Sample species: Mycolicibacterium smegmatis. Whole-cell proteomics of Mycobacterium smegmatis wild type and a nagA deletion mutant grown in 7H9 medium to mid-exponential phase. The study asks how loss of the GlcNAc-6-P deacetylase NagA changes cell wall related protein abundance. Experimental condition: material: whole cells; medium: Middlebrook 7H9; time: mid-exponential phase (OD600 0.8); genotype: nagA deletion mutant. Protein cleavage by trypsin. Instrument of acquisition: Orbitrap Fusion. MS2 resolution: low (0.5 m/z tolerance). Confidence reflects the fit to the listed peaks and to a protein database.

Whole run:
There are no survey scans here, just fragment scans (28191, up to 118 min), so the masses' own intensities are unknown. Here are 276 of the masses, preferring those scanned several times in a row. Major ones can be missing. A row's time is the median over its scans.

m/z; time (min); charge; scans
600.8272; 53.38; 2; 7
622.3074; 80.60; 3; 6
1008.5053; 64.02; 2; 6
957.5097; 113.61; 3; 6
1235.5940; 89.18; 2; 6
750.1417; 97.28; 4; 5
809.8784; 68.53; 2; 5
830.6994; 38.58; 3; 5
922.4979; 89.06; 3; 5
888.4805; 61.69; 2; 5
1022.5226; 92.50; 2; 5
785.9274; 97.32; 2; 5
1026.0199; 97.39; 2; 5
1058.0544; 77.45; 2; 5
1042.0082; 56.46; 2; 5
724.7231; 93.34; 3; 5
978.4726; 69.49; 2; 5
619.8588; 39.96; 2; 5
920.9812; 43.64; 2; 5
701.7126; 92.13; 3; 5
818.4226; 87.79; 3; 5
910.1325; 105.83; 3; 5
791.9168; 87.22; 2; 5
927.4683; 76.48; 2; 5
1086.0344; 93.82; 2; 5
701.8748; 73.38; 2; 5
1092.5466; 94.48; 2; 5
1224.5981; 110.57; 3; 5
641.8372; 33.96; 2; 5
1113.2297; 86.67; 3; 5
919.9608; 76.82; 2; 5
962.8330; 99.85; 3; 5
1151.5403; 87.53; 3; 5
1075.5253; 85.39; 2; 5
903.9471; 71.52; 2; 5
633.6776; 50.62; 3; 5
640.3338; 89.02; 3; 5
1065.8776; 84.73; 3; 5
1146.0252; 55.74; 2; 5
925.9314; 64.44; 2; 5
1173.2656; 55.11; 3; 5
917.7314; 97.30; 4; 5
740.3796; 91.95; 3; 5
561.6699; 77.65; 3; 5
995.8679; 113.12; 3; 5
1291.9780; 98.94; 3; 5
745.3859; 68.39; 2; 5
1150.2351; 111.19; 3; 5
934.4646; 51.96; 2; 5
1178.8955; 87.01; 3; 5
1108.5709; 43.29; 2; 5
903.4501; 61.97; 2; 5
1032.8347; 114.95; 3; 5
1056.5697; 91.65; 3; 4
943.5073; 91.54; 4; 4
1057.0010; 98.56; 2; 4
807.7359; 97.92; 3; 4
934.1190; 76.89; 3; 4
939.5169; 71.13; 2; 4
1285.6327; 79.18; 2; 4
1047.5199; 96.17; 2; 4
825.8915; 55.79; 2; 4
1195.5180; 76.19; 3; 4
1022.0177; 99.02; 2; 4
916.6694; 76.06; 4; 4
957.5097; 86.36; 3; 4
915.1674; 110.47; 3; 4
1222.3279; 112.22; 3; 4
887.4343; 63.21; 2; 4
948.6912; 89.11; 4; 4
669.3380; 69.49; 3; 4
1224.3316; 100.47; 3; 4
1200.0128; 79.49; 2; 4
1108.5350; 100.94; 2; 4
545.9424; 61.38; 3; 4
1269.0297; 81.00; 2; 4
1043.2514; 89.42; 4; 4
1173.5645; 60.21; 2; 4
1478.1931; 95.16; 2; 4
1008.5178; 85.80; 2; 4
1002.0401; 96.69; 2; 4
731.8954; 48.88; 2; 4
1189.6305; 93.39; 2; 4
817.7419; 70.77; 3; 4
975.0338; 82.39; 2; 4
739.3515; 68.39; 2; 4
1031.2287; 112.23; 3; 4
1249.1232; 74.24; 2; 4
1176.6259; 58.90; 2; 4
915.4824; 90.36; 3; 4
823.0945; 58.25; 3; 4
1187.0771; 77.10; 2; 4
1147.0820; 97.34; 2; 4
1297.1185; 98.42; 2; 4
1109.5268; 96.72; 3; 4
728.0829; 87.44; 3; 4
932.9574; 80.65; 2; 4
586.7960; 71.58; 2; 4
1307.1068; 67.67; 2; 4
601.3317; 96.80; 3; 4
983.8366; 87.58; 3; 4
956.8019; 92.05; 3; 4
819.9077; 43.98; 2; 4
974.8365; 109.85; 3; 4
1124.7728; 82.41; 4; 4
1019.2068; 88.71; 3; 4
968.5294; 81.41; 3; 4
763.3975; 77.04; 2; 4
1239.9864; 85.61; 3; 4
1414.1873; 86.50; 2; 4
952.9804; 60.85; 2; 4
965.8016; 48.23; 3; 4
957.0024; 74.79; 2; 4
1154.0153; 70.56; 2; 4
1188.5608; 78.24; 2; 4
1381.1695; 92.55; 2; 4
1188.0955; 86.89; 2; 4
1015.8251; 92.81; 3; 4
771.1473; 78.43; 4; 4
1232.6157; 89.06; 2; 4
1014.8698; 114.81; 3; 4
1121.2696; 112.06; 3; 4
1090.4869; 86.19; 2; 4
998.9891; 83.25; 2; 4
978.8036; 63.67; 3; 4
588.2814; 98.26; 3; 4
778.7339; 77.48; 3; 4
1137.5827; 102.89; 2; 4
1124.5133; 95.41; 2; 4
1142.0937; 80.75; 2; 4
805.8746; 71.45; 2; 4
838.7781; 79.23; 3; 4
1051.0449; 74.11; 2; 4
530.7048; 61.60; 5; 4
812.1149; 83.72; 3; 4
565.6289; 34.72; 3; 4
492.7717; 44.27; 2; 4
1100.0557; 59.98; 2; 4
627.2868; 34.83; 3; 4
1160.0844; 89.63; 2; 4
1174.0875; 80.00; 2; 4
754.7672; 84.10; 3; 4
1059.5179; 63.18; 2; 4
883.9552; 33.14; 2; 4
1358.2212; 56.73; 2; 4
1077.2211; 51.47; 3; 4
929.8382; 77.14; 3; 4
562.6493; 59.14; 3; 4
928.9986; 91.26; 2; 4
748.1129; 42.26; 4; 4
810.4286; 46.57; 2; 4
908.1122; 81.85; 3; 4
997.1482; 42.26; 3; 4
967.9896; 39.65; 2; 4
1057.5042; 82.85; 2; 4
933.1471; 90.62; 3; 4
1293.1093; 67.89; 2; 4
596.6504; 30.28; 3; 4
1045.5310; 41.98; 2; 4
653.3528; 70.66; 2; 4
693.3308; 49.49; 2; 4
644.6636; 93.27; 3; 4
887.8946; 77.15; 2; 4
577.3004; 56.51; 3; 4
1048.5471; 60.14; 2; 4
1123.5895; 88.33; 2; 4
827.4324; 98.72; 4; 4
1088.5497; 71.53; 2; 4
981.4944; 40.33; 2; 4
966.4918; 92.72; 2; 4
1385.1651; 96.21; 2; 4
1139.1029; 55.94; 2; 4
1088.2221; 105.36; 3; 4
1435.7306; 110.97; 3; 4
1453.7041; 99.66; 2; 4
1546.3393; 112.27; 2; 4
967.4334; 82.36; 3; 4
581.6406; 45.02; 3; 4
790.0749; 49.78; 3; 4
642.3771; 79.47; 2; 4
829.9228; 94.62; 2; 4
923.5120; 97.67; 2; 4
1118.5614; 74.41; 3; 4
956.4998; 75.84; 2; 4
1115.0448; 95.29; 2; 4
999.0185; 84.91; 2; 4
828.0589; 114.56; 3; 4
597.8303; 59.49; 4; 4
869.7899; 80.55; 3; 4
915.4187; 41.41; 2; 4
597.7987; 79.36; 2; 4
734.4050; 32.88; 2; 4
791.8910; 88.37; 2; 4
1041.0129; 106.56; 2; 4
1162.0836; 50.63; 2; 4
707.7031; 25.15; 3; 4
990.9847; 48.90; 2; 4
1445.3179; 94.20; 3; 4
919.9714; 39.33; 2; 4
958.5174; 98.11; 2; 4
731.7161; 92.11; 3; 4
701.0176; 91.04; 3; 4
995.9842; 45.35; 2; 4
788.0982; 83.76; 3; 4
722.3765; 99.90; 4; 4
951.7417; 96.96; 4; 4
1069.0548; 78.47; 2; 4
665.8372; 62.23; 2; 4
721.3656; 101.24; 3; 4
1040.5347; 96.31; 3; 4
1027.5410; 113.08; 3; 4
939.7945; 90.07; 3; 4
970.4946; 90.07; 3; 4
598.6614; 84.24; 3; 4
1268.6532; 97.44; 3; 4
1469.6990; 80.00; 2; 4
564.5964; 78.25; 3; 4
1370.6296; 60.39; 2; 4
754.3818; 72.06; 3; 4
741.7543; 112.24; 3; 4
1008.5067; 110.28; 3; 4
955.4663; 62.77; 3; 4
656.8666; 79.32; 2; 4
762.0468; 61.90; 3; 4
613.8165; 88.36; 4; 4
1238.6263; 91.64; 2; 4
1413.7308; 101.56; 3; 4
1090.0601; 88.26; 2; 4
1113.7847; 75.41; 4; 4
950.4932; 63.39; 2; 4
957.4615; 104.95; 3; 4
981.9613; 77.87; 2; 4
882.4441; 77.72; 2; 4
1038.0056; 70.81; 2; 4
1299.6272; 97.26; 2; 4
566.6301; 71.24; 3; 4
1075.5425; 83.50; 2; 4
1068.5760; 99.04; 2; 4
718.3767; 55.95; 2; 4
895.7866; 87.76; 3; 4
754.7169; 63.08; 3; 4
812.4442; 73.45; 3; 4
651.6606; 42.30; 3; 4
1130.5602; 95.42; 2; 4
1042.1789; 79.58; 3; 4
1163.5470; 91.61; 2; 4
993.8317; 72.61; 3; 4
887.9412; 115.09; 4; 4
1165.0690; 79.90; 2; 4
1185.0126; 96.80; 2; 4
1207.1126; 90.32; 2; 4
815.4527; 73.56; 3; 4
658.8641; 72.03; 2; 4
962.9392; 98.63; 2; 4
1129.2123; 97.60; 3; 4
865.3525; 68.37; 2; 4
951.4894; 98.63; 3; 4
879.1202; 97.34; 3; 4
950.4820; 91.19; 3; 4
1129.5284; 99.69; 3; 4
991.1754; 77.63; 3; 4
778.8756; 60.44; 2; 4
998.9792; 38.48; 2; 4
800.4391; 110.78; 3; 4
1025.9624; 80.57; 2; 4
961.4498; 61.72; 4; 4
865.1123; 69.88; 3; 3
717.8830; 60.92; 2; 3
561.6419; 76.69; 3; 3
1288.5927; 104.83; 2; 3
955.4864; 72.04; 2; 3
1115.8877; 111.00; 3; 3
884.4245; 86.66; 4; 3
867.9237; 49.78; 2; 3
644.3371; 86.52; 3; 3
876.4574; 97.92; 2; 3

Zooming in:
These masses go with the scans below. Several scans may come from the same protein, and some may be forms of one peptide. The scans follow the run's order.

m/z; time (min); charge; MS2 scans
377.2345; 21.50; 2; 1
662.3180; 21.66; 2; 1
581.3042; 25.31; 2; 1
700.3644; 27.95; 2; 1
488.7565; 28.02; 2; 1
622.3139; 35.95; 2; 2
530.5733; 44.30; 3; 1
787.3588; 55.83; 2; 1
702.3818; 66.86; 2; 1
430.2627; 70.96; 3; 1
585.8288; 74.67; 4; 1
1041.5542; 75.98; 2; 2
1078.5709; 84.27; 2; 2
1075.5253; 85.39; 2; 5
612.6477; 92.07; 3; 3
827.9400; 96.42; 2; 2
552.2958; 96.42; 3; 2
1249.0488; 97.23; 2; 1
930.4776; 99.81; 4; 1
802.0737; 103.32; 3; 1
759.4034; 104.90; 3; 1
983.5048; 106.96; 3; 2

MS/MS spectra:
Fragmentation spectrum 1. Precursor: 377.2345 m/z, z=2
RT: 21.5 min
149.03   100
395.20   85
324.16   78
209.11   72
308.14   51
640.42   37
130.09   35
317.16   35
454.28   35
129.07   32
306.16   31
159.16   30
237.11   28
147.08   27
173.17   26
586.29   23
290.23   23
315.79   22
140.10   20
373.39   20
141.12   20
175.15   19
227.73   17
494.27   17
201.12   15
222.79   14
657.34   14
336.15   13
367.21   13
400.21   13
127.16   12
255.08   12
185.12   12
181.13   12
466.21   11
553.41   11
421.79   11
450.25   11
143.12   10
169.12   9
Suggested sequence: LSVHAVK (99%)
Fragment annotation: y1-18 = 129.07, y1-17 = 130.09, y1 = 147.08, a2 = 173.17, b2 = 201.12, y4^2 = 227.73, y3 = 317.16, y4 = 454.28, y5 = 553.41, y6 = 640.42

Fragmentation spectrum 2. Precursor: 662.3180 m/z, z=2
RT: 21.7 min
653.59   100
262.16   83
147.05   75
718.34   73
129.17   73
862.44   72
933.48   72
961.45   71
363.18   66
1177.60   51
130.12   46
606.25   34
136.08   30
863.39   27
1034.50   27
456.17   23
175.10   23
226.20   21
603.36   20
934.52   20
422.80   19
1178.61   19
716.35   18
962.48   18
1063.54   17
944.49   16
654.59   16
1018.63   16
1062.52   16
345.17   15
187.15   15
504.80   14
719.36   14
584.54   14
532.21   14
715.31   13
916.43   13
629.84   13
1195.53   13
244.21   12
Suggested sequence: RGQNFDSGVTDK (99%)
Fragment annotation: a1 = 129.17, y1 = 147.05, y2-18 = 244.21, y2 = 262.16, y3-18 = 345.17, y3 = 363.18, b4 = 456.17, y11^2 = 584.54, b5 = 603.36, y6 = 606.25, prec-18^2 = 653.59, b6 = 718.34, b6+i = 719.36, b8 = 862.44, b8+i = 863.39, b9-17 = 944.49, b9 = 961.45, b9+i = 962.48, a10 = 1034.50, b10 = 1062.52, b11 = 1177.60, b11+i = 1178.61

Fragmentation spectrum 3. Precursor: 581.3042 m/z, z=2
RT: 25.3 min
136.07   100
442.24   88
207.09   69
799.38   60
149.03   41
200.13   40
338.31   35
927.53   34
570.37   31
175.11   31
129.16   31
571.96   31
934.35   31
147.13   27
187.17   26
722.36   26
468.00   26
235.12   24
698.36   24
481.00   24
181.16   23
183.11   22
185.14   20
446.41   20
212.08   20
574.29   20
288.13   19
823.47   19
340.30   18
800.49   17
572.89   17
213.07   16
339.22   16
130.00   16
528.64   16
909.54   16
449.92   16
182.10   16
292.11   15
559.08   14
Suggested sequence: AYQTQQPGLR (99%)
Fragment annotation: imm. Y = 136.07, y1 = 175.11, a2 = 207.09, b2 = 235.12, y2 = 288.13, y4 = 442.24, y5 = 570.37, prec-18^2 = 571.96, b5-18 = 574.29, y6 = 698.36, y7 = 799.38, y7+i = 800.49, y8-18 = 909.54, y8 = 927.53

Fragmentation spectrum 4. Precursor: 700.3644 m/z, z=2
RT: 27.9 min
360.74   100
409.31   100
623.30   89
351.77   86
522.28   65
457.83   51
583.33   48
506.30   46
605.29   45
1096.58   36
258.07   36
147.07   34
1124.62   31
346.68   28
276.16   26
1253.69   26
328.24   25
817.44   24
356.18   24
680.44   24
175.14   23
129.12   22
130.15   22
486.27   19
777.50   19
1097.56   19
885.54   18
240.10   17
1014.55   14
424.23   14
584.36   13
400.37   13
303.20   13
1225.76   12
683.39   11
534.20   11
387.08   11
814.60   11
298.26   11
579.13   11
Suggested sequence: RSYDTPPPPIEK (99%)
Fragment annotation: a1 or y1-18 = 129.12, y1 = 147.07, y2 = 276.16, b6^2 = 360.74, b7^2 = 409.31, b8^2 = 457.83, y4 = 486.27, b9^2 = 506.30, b4 = 522.28, y10^2 = 579.13, y5 = 583.33, y5+i = 584.36, b5-18 = 605.29, b5 = 623.30, y6 = 680.44, y7 = 777.50, b7 = 817.44, b10 = 1124.62, b11 = 1253.69

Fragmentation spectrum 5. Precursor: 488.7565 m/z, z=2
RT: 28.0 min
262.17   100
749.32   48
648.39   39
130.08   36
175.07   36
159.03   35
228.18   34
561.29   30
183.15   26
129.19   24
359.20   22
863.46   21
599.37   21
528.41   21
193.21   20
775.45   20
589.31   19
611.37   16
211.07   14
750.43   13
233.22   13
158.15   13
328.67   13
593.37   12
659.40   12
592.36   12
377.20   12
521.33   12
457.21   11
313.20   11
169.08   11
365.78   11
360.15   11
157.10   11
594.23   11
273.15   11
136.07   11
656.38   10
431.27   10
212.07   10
Suggested sequence: LNTSALDSR (99%)
Fragment annotation: y1-18 = 157.10, y1-17 = 158.15, y1 = 175.07, b2-17 = 211.07, b2 = 228.18, y2 = 262.17, y3-18 = 359.20, y3 = 377.20, y5 = 561.29, y6 = 648.39, y7 = 749.32, y7+i = 750.43, y8 = 863.46

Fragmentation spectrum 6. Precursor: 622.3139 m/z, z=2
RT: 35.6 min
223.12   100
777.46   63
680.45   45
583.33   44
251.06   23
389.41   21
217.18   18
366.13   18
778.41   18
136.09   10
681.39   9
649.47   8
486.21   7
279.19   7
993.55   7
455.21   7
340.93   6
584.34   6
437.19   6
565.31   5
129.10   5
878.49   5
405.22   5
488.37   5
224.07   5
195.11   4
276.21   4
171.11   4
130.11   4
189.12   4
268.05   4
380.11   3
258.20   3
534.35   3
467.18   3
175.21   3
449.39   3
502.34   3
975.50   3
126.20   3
Against scan 4, this peptide measures about 156.10 Da lighter. The peaks in common include that scan's y2, y4, y5, y6 and y7. Shifted by that mass: scan 4's b4 to 366.13 (b3 here), b5 to 467.18 (b4 here).
Suggested sequence: SYDTPPPPIEK (99%)
Fragment annotation: y1-18 = 129.10, imm. Y = 136.09, a2 = 223.12, b2 = 251.06, y2-18 = 258.20, y2 = 276.21, y6^2 = 340.93, b3 = 366.13, y7^2 or y3 = 389.41, b4 = 467.18, y4 = 486.21, y5-18 = 565.31, y5 = 583.33, y5+i = 584.34, y6 = 680.45, y6+i = 681.39, y7 = 777.46, y7+i = 778.41, y8 = 878.49, y9-18 = 975.50, y9 = 993.55

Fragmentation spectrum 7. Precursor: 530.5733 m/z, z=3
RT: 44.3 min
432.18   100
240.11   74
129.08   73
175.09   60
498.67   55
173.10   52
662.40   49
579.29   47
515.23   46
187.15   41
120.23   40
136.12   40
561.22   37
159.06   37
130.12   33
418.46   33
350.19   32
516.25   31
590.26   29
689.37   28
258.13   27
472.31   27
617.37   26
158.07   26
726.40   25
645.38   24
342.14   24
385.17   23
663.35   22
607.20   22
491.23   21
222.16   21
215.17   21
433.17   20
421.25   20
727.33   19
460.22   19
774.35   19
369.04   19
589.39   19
Suggested sequence: EKYGEEQFM[+15.9949]AWR (99%)
Fragment annotation: imm. F = 120.23, imm. Y = 136.12, y1-17 = 158.07, imm. W = 159.06, y1 = 175.09, b2-18 or b4^2 = 240.11, b2 = 258.13, b6^2 = 369.04, b3 = 421.25, y3 = 432.18, y3+i = 433.17, b4-18 = 460.22, y4-18 = 561.22, y4 = 579.29, b5-17 = 590.26, b5 = 607.20, y5 = 726.40

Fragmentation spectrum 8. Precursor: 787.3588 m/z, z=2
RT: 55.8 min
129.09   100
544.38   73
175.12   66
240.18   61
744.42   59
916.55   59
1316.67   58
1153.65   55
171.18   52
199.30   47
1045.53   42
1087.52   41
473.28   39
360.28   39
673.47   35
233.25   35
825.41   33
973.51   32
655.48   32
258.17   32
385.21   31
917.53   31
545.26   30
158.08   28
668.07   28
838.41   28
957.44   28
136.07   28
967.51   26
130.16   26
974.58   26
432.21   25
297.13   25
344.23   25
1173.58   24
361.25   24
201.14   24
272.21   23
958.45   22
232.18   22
Compared with scan 7, the neutral mass is about 16.00 Da lighter. Recurring here: scan 7's b2, y1 and y3.
Suggested sequence: EKYGEEQFMAWR (99%)
Fragment annotation: imm. Y = 136.07, y1-17 = 158.08, y1 = 175.12, b2-18 = 240.18, b2 = 258.17, y2-17 = 344.23, y3 = 432.21, y6 = 838.41, y7 = 967.51, y9 = 1153.65, y10 = 1316.67

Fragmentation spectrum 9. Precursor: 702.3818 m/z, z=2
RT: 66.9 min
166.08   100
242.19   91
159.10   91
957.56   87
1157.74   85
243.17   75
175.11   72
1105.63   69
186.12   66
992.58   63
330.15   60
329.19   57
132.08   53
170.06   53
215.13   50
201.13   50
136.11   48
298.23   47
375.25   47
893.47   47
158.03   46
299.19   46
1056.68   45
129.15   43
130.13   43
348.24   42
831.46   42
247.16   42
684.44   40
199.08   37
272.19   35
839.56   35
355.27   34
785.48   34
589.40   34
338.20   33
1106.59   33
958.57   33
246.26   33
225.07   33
Suggested sequence: VM[+15.9949]TVGDTVSLLPR (99%)
Fragment annotation: y1 = 175.11, b2 = 247.16, y2 = 272.19, b3-18 = 330.15, b3 = 348.24, y6 = 684.44, y7 = 785.48, y9 = 957.56, y9+i = 958.57, y10 = 1056.68, y11 = 1157.74

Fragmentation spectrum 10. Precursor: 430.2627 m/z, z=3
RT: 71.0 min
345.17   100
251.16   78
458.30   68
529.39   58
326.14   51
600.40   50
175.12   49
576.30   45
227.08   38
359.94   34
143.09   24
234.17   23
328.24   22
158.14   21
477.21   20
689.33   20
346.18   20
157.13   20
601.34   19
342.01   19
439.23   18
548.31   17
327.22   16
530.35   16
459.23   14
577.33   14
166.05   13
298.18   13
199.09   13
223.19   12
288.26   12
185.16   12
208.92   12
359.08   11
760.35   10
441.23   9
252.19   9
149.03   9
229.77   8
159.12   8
Suggested sequence: LHPEVLAALGIR (99%)
Fragment annotation: y1-18 = 157.13, y1-17 = 158.14, y1 = 175.12, a2 = 223.19, y4^2 = 229.77, b2 = 251.16, y2 = 288.26, y3-17 = 328.24, y3 or b6^2 = 345.17, y4-17 = 441.23, y4 = 458.30, b4 = 477.21, y5 = 529.39, y5+i = 530.35, a5 = 548.31, b5 = 576.30, b5+i = 577.33, y6 = 600.40, y6+i = 601.34, b6 = 689.33, b7 = 760.35

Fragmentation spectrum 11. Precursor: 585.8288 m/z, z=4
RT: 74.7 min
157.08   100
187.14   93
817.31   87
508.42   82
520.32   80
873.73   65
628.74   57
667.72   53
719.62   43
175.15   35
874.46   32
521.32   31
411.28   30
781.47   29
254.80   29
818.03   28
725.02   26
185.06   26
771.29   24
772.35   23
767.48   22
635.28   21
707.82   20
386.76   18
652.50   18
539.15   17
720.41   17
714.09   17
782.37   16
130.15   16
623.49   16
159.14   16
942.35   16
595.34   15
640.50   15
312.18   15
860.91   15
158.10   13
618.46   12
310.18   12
Suggested sequence: AITTAHLALDAADRLWIPVHR (99%)
Fragment annotation: a2 or y1-18 = 157.08, imm. W = 159.14, y1 = 175.15, b2 = 185.06, y4^2 = 254.80, y2 = 312.18, y3 = 411.28, y4 = 508.42, y8^2 or y14-18^3 = 539.15, b6 = 595.34, y16^3 = 628.74, y11^2 = 667.72, y19^3 = 719.62, y12^2 = 725.02, b15^2 = 767.48, y13^2 = 781.47, y14^2 = 817.31, b16^2 = 860.91, y15^2 = 873.73, b9-18 = 874.46, y16^2 = 942.35

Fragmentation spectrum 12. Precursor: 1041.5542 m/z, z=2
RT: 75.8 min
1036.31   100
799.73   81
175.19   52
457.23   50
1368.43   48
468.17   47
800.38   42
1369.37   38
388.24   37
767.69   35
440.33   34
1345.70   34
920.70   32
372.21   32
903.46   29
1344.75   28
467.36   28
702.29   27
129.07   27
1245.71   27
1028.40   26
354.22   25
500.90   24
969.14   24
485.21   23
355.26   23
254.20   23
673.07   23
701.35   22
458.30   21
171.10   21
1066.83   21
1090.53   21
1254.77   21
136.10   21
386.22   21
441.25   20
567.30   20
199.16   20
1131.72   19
Suggested sequence: AAATGLPGVVDGGTM[+15.9949]VVIQGPR (90%)
Fragment annotation: y1 = 175.19, y2-18 = 254.20, b5-18 = 354.22, b5 = 372.21, y4 = 457.23, y4+i = 458.30, b6-18 = 467.36, b6 = 485.21, y13^2 = 673.07, y16^2 = 799.73, y12 = 1245.71, y13 = 1344.75

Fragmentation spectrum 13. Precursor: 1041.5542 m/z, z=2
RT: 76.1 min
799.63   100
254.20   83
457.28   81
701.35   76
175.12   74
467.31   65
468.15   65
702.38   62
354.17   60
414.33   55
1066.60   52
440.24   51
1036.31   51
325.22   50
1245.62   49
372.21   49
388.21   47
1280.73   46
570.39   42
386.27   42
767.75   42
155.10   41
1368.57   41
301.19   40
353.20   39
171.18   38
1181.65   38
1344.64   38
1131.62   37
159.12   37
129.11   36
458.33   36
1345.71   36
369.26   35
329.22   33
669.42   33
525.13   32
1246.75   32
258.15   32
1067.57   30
The same precursor as scan 12 and at about the same time. Recurring here: that scan's b5, y1, y4, y12, y13 and y16^2.
Suggested sequence: AAATGLPGVVDGGTM[+15.9949]VVIQGPR (90%)
Fragment annotation: y1 = 175.12, y2-18 = 254.20, y3 = 329.22, b5-18 = 354.17, b5 = 372.21, y4 = 457.28, b6-18 = 467.31, y5 = 570.39, y6 = 669.42, y16^2 = 799.63, b13 = 1066.60, b13+i = 1067.57, y12 = 1245.62, y12+i = 1246.75, y13 = 1344.64, y13+i = 1345.71

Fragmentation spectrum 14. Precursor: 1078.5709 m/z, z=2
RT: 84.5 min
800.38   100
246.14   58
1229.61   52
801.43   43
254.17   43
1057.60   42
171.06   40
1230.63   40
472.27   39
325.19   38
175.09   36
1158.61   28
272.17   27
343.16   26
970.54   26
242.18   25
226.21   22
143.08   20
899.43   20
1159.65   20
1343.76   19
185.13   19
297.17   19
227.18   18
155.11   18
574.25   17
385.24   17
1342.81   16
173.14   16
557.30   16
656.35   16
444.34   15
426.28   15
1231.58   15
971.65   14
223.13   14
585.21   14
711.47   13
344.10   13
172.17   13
Suggested sequence: AVATPGVAFIATSAVPENVDAR (99%)
Fragment annotation: a2 = 143.08, b2 = 171.06, y1 = 175.09, b3 = 242.18, y2 = 246.14, b4-18 = 325.19, b4 = 343.16, y5-17 = 557.30, y5 = 574.25, y7 = 800.38, y7+i = 801.43, y8 = 899.43, y9 = 970.54, y9+i = 971.65, y10 = 1057.60, y11 = 1158.61, y11+i = 1159.65, y12 = 1229.61, y12+i = 1230.63, y13 = 1342.81

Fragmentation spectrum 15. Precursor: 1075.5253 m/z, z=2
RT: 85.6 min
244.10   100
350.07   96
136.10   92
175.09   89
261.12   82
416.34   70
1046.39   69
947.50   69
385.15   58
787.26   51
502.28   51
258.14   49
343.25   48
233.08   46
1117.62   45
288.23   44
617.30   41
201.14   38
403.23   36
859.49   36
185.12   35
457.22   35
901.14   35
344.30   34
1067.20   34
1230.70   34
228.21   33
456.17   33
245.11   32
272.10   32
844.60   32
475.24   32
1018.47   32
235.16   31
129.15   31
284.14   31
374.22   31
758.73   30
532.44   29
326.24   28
Suggested sequence: YADIDGGPLTEC[+57.0215]LKDVVER (99%)
Fragment annotation: y1 = 175.09, b2 = 235.16, b3 = 350.07, y3 = 403.23, y4 = 502.28, y5 = 617.30, y13^2 or b14-18^2 = 758.73, y15^2 = 844.60, y16^2 = 901.14, y8 = 1018.47

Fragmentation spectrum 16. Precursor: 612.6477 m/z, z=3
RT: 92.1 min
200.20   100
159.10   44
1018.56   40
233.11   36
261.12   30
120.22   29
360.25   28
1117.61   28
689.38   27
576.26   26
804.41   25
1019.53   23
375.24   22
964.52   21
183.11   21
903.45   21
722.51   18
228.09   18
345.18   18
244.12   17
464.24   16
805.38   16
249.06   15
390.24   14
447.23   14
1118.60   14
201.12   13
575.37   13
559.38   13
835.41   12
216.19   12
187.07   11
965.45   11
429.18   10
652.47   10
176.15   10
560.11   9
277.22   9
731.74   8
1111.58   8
Suggested sequence: NLFTGWVDVDLTDKGR (99%)
Fragment annotation: imm. F = 120.22, imm. W = 159.10, a2 = 200.20, b2 = 228.09, y6^2 = 345.18, y3 = 360.25, b3 = 375.24, y10^2 = 559.38, y5 = 576.26, y11^2 = 652.47, y6 = 689.38, y13-18^2 = 722.51, y13^2 = 731.74, y7 = 804.41, y7+i = 805.38, y8 = 903.45, y9 = 1018.56, y9+i = 1019.53, y10 = 1117.61, y10+i = 1118.60

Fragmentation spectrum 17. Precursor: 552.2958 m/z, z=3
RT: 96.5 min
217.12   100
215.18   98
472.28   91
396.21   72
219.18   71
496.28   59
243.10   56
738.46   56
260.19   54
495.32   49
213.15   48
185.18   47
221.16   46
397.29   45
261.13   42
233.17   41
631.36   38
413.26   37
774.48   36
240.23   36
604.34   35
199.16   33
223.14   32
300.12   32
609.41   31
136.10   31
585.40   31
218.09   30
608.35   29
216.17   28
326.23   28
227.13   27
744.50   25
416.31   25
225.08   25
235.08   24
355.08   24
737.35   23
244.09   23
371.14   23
Suggested sequence: FVPYYESAILPDLK (60%)
Fragment annotation: imm. Y = 136.10, a2 = 219.18, y2 = 260.19, b3-18 = 326.23, y4 = 472.28, y5 = 585.40

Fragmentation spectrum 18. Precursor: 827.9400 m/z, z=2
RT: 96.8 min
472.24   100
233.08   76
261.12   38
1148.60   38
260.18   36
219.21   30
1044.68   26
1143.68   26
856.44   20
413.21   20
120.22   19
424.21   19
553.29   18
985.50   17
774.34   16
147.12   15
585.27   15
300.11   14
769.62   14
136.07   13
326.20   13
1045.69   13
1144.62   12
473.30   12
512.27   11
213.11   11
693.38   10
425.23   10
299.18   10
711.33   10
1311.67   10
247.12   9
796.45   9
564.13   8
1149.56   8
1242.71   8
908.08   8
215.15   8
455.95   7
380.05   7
Suggested sequence: FVPYYESAILPDLK (99%)
Fragment annotation: imm. Y = 136.07, y1 = 147.12, a2 = 219.21, b2 = 247.12, y2 = 260.18, b3-18 = 326.20, y4 = 472.24, y4+i = 473.30, y5 = 585.27, y7 = 769.62, y8 = 856.44, y9 = 985.50, y10 = 1148.60, y10+i = 1149.56, y11 = 1311.67

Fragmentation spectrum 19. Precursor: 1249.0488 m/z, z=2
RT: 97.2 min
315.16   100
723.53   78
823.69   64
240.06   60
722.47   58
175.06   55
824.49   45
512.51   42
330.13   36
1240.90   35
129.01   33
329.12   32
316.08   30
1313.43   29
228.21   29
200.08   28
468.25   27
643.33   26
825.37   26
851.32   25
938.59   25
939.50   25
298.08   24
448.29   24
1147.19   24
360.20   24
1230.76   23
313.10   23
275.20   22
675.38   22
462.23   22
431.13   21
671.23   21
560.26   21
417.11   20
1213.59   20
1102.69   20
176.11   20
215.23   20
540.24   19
Suggested sequence: [+42.0106]-SQGFDDEFGGADQYDTPLSHLR (90%)
Fragment annotation: y1 = 175.06, b2-18 = 240.06, b3-17 = 298.08, b3 = 315.16, b4 = 462.23, y4 = 512.51, b5-17 = 560.26, b6-17 = 675.38, y6 = 722.47, y7 = 823.69, y8 = 938.59, prec-17^2 = 1240.90

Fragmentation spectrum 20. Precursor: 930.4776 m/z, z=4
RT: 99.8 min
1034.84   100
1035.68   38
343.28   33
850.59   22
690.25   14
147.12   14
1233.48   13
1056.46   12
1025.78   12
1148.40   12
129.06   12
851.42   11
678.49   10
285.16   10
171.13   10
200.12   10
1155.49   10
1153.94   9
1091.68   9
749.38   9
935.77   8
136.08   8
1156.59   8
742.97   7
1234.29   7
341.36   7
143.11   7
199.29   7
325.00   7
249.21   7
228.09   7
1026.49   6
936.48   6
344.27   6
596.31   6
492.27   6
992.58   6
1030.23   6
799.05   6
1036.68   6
Suggested sequence: YLDGM[+15.9949]SDEEVVGLNIPTGIPLRYDLDENLKPVK (90%)
Fragment annotation: y1-18 = 129.06, y1 = 147.12, y2-18 = 228.09, a2 = 249.21, y3 = 343.28, b5 = 596.31, y18^3 = 690.25, y14^2 = 850.59, y16^2 = 935.77, y18-18^2 = 1025.78, y18^2 = 1034.84, b9 = 1056.46, y20^2 or y31^3 = 1148.40, b10 = 1155.49, b10+i = 1156.59, y22^2 = 1233.48

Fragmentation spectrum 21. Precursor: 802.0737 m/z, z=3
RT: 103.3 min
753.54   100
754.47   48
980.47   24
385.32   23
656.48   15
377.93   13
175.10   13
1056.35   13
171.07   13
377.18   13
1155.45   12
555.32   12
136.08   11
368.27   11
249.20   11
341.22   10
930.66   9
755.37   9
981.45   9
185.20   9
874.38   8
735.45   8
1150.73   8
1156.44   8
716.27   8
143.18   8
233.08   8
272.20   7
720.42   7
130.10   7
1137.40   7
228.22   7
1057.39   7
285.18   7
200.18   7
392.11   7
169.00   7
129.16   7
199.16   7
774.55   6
Compared with scan 20, this peptide measures about 1314.68 Da lighter. Shared peaks include that scan's b9 and b10. Shifted by that mass, divided by the ion's charge: that scan's y18^2 to 377.18 (y7^2 here).
Suggested sequence: YLDGM[+15.9949]SDEEVVGLNIPTGIPLR (99%)
Fragment annotation: imm. Y = 136.08, y1 = 175.10, a2 = 249.20, y3-17 = 368.27, y7^2 = 377.18, y3 = 385.32, b3 = 392.11, y5 = 555.32, y6 or b12^2 = 656.48, y7-18 = 735.45, y7 = 753.54, y7+i = 754.47, y9 = 980.47, y9+i = 981.45, b9 = 1056.35, b9+i = 1057.39, b10-18 = 1137.40, y11 = 1150.73, b10 = 1155.45, b10+i = 1156.44

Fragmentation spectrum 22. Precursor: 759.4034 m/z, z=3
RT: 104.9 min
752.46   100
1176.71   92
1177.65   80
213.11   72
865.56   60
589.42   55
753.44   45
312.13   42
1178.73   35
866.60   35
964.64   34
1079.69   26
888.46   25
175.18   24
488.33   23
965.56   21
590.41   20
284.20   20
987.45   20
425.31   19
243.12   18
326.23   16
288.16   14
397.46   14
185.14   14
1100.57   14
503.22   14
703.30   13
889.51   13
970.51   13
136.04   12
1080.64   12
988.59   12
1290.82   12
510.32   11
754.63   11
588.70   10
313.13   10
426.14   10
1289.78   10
Suggested sequence: GGQLM[+15.9949]AEQGVLPDVLYTSLLR (99%)
Fragment annotation: imm. Y = 136.04, y1 = 175.18, b3 = 243.12, y2 = 288.16, y4 = 488.33, b5 = 503.22, y10^2 = 588.70, y5 = 589.42, y5+i = 590.41, b7 = 703.30, y6 = 752.46, y6+i = 753.44, y7 = 865.56, y7+i = 866.60, b9 = 888.46, b9+i = 889.51, y8 = 964.64, y8+i = 965.56, b10-17 = 970.51, b10 = 987.45, b10+i = 988.59, y9 = 1079.69, y9+i = 1080.64, b11 = 1100.57, y10 = 1176.71, y10+i = 1177.65, y11 = 1289.78

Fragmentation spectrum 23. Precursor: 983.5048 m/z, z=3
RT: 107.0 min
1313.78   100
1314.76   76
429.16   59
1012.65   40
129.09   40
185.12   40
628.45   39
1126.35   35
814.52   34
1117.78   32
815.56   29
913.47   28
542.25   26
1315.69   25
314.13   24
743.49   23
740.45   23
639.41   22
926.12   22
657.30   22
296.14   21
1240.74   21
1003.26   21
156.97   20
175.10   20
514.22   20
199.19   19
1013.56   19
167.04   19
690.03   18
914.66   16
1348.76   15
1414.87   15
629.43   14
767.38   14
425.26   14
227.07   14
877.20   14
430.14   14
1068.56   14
Suggested sequence: GVPSEDLDLGDIADHTPGFVVADLAAVVR (90%)
Fragment annotation: a2 = 129.09, b2 = 156.97, y1 = 175.10, y6 = 628.45, y6+i = 629.43, y13^2 = 657.30, y7 = 743.49, y8 = 814.52, y9 = 913.47, y9+i = 914.66, y18^2 = 926.12, y20-18^2 = 1003.26, y10 = 1012.65, y10+i = 1013.56, y22^2 = 1126.35, y13 = 1313.78, y13+i = 1314.76, y14 = 1414.87

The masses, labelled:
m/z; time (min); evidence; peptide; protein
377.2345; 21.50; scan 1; LSVHAVK; Cell division control protein Cdc48 (A0QQS4)
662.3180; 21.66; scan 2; RGQNFDSGVTDK; Cell division control protein Cdc48 (A0QQS4)
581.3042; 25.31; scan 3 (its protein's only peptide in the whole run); AYQTQQPGLR; Transcriptional regulator (A0R418) (rests on one peptide)
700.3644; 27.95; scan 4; RSYDTPPPPIEK; gpmA
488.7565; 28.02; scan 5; LNTSALDSR; Cell division control protein Cdc48 (A0QQS4)
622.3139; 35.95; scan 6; SYDTPPPPIEK; gpmA
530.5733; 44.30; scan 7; EKYGEEQFM[+15.9949]AWR; gpmA
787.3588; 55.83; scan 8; EKYGEEQFMAWR; gpmA
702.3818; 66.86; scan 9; VM[+15.9949]TVGDTVSLLPR; Cell division control protein Cdc48 (A0QQS4)
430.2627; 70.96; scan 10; LHPEVLAALGIR; Cell division control protein Cdc48 (A0QQS4)
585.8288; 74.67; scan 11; AITTAHLALDAADRLWIPVHR; gpmA
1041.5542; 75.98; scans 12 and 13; AAATGLPGVVDGGTM[+15.9949]VVIQGPR; mtnP
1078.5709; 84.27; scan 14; AVATPGVAFIATSAVPENVDAR; Cell division control protein Cdc48 (A0QQS4)
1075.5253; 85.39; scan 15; YADIDGGPLTEC[+57.0215]LKDVVER; gpmA
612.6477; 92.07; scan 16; NLFTGWVDVDLTDKGR; gpmA
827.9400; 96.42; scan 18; FVPYYESAILPDLK; gpmA
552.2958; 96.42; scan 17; FVPYYESAILPDLK (uncertain); gpmA, if the peptide is right
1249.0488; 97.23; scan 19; [+42.0106]-SQGFDDEFGGADQYDTPLSHLR; Cell division control protein Cdc48 (A0QQS4)
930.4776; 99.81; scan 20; YLDGM[+15.9949]SDEEVVGLNIPTGIPLRYDLDENLKPVK; gpmA
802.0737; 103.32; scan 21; YLDGM[+15.9949]SDEEVVGLNIPTGIPLR; gpmA
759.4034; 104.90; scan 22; GGQLM[+15.9949]AEQGVLPDVLYTSLLR; gpmA
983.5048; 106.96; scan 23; GVPSEDLDLGDIADHTPGFVVADLAAVVR; Cell division control protein Cdc48 (A0QQS4)

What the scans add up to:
- Scans 1, 2, 5, 9, 10, 14, 19 and 23: 8 peptides of Cell division control protein Cdc48 (MSMEG_0858, A0QQS4). These scans cover residues 2-23, 28-36, 42-53, 138-150, 355-376, 407-435, 545-551 and 594-605 of its 745 residues.
- Scans 4, 6, 7, 8, 11, 15, 16, 18, 20, 21 and 22: 10 peptides of 2,3-bisphosphoglycerate-dependent phosphoglycerate mutase (gpmA, A0QR00). These scans cover residues 18-33, 39-59, 61-81, 103-126, 138-170 and 190-222 of its 247 residues. Scan 17 may belong here too.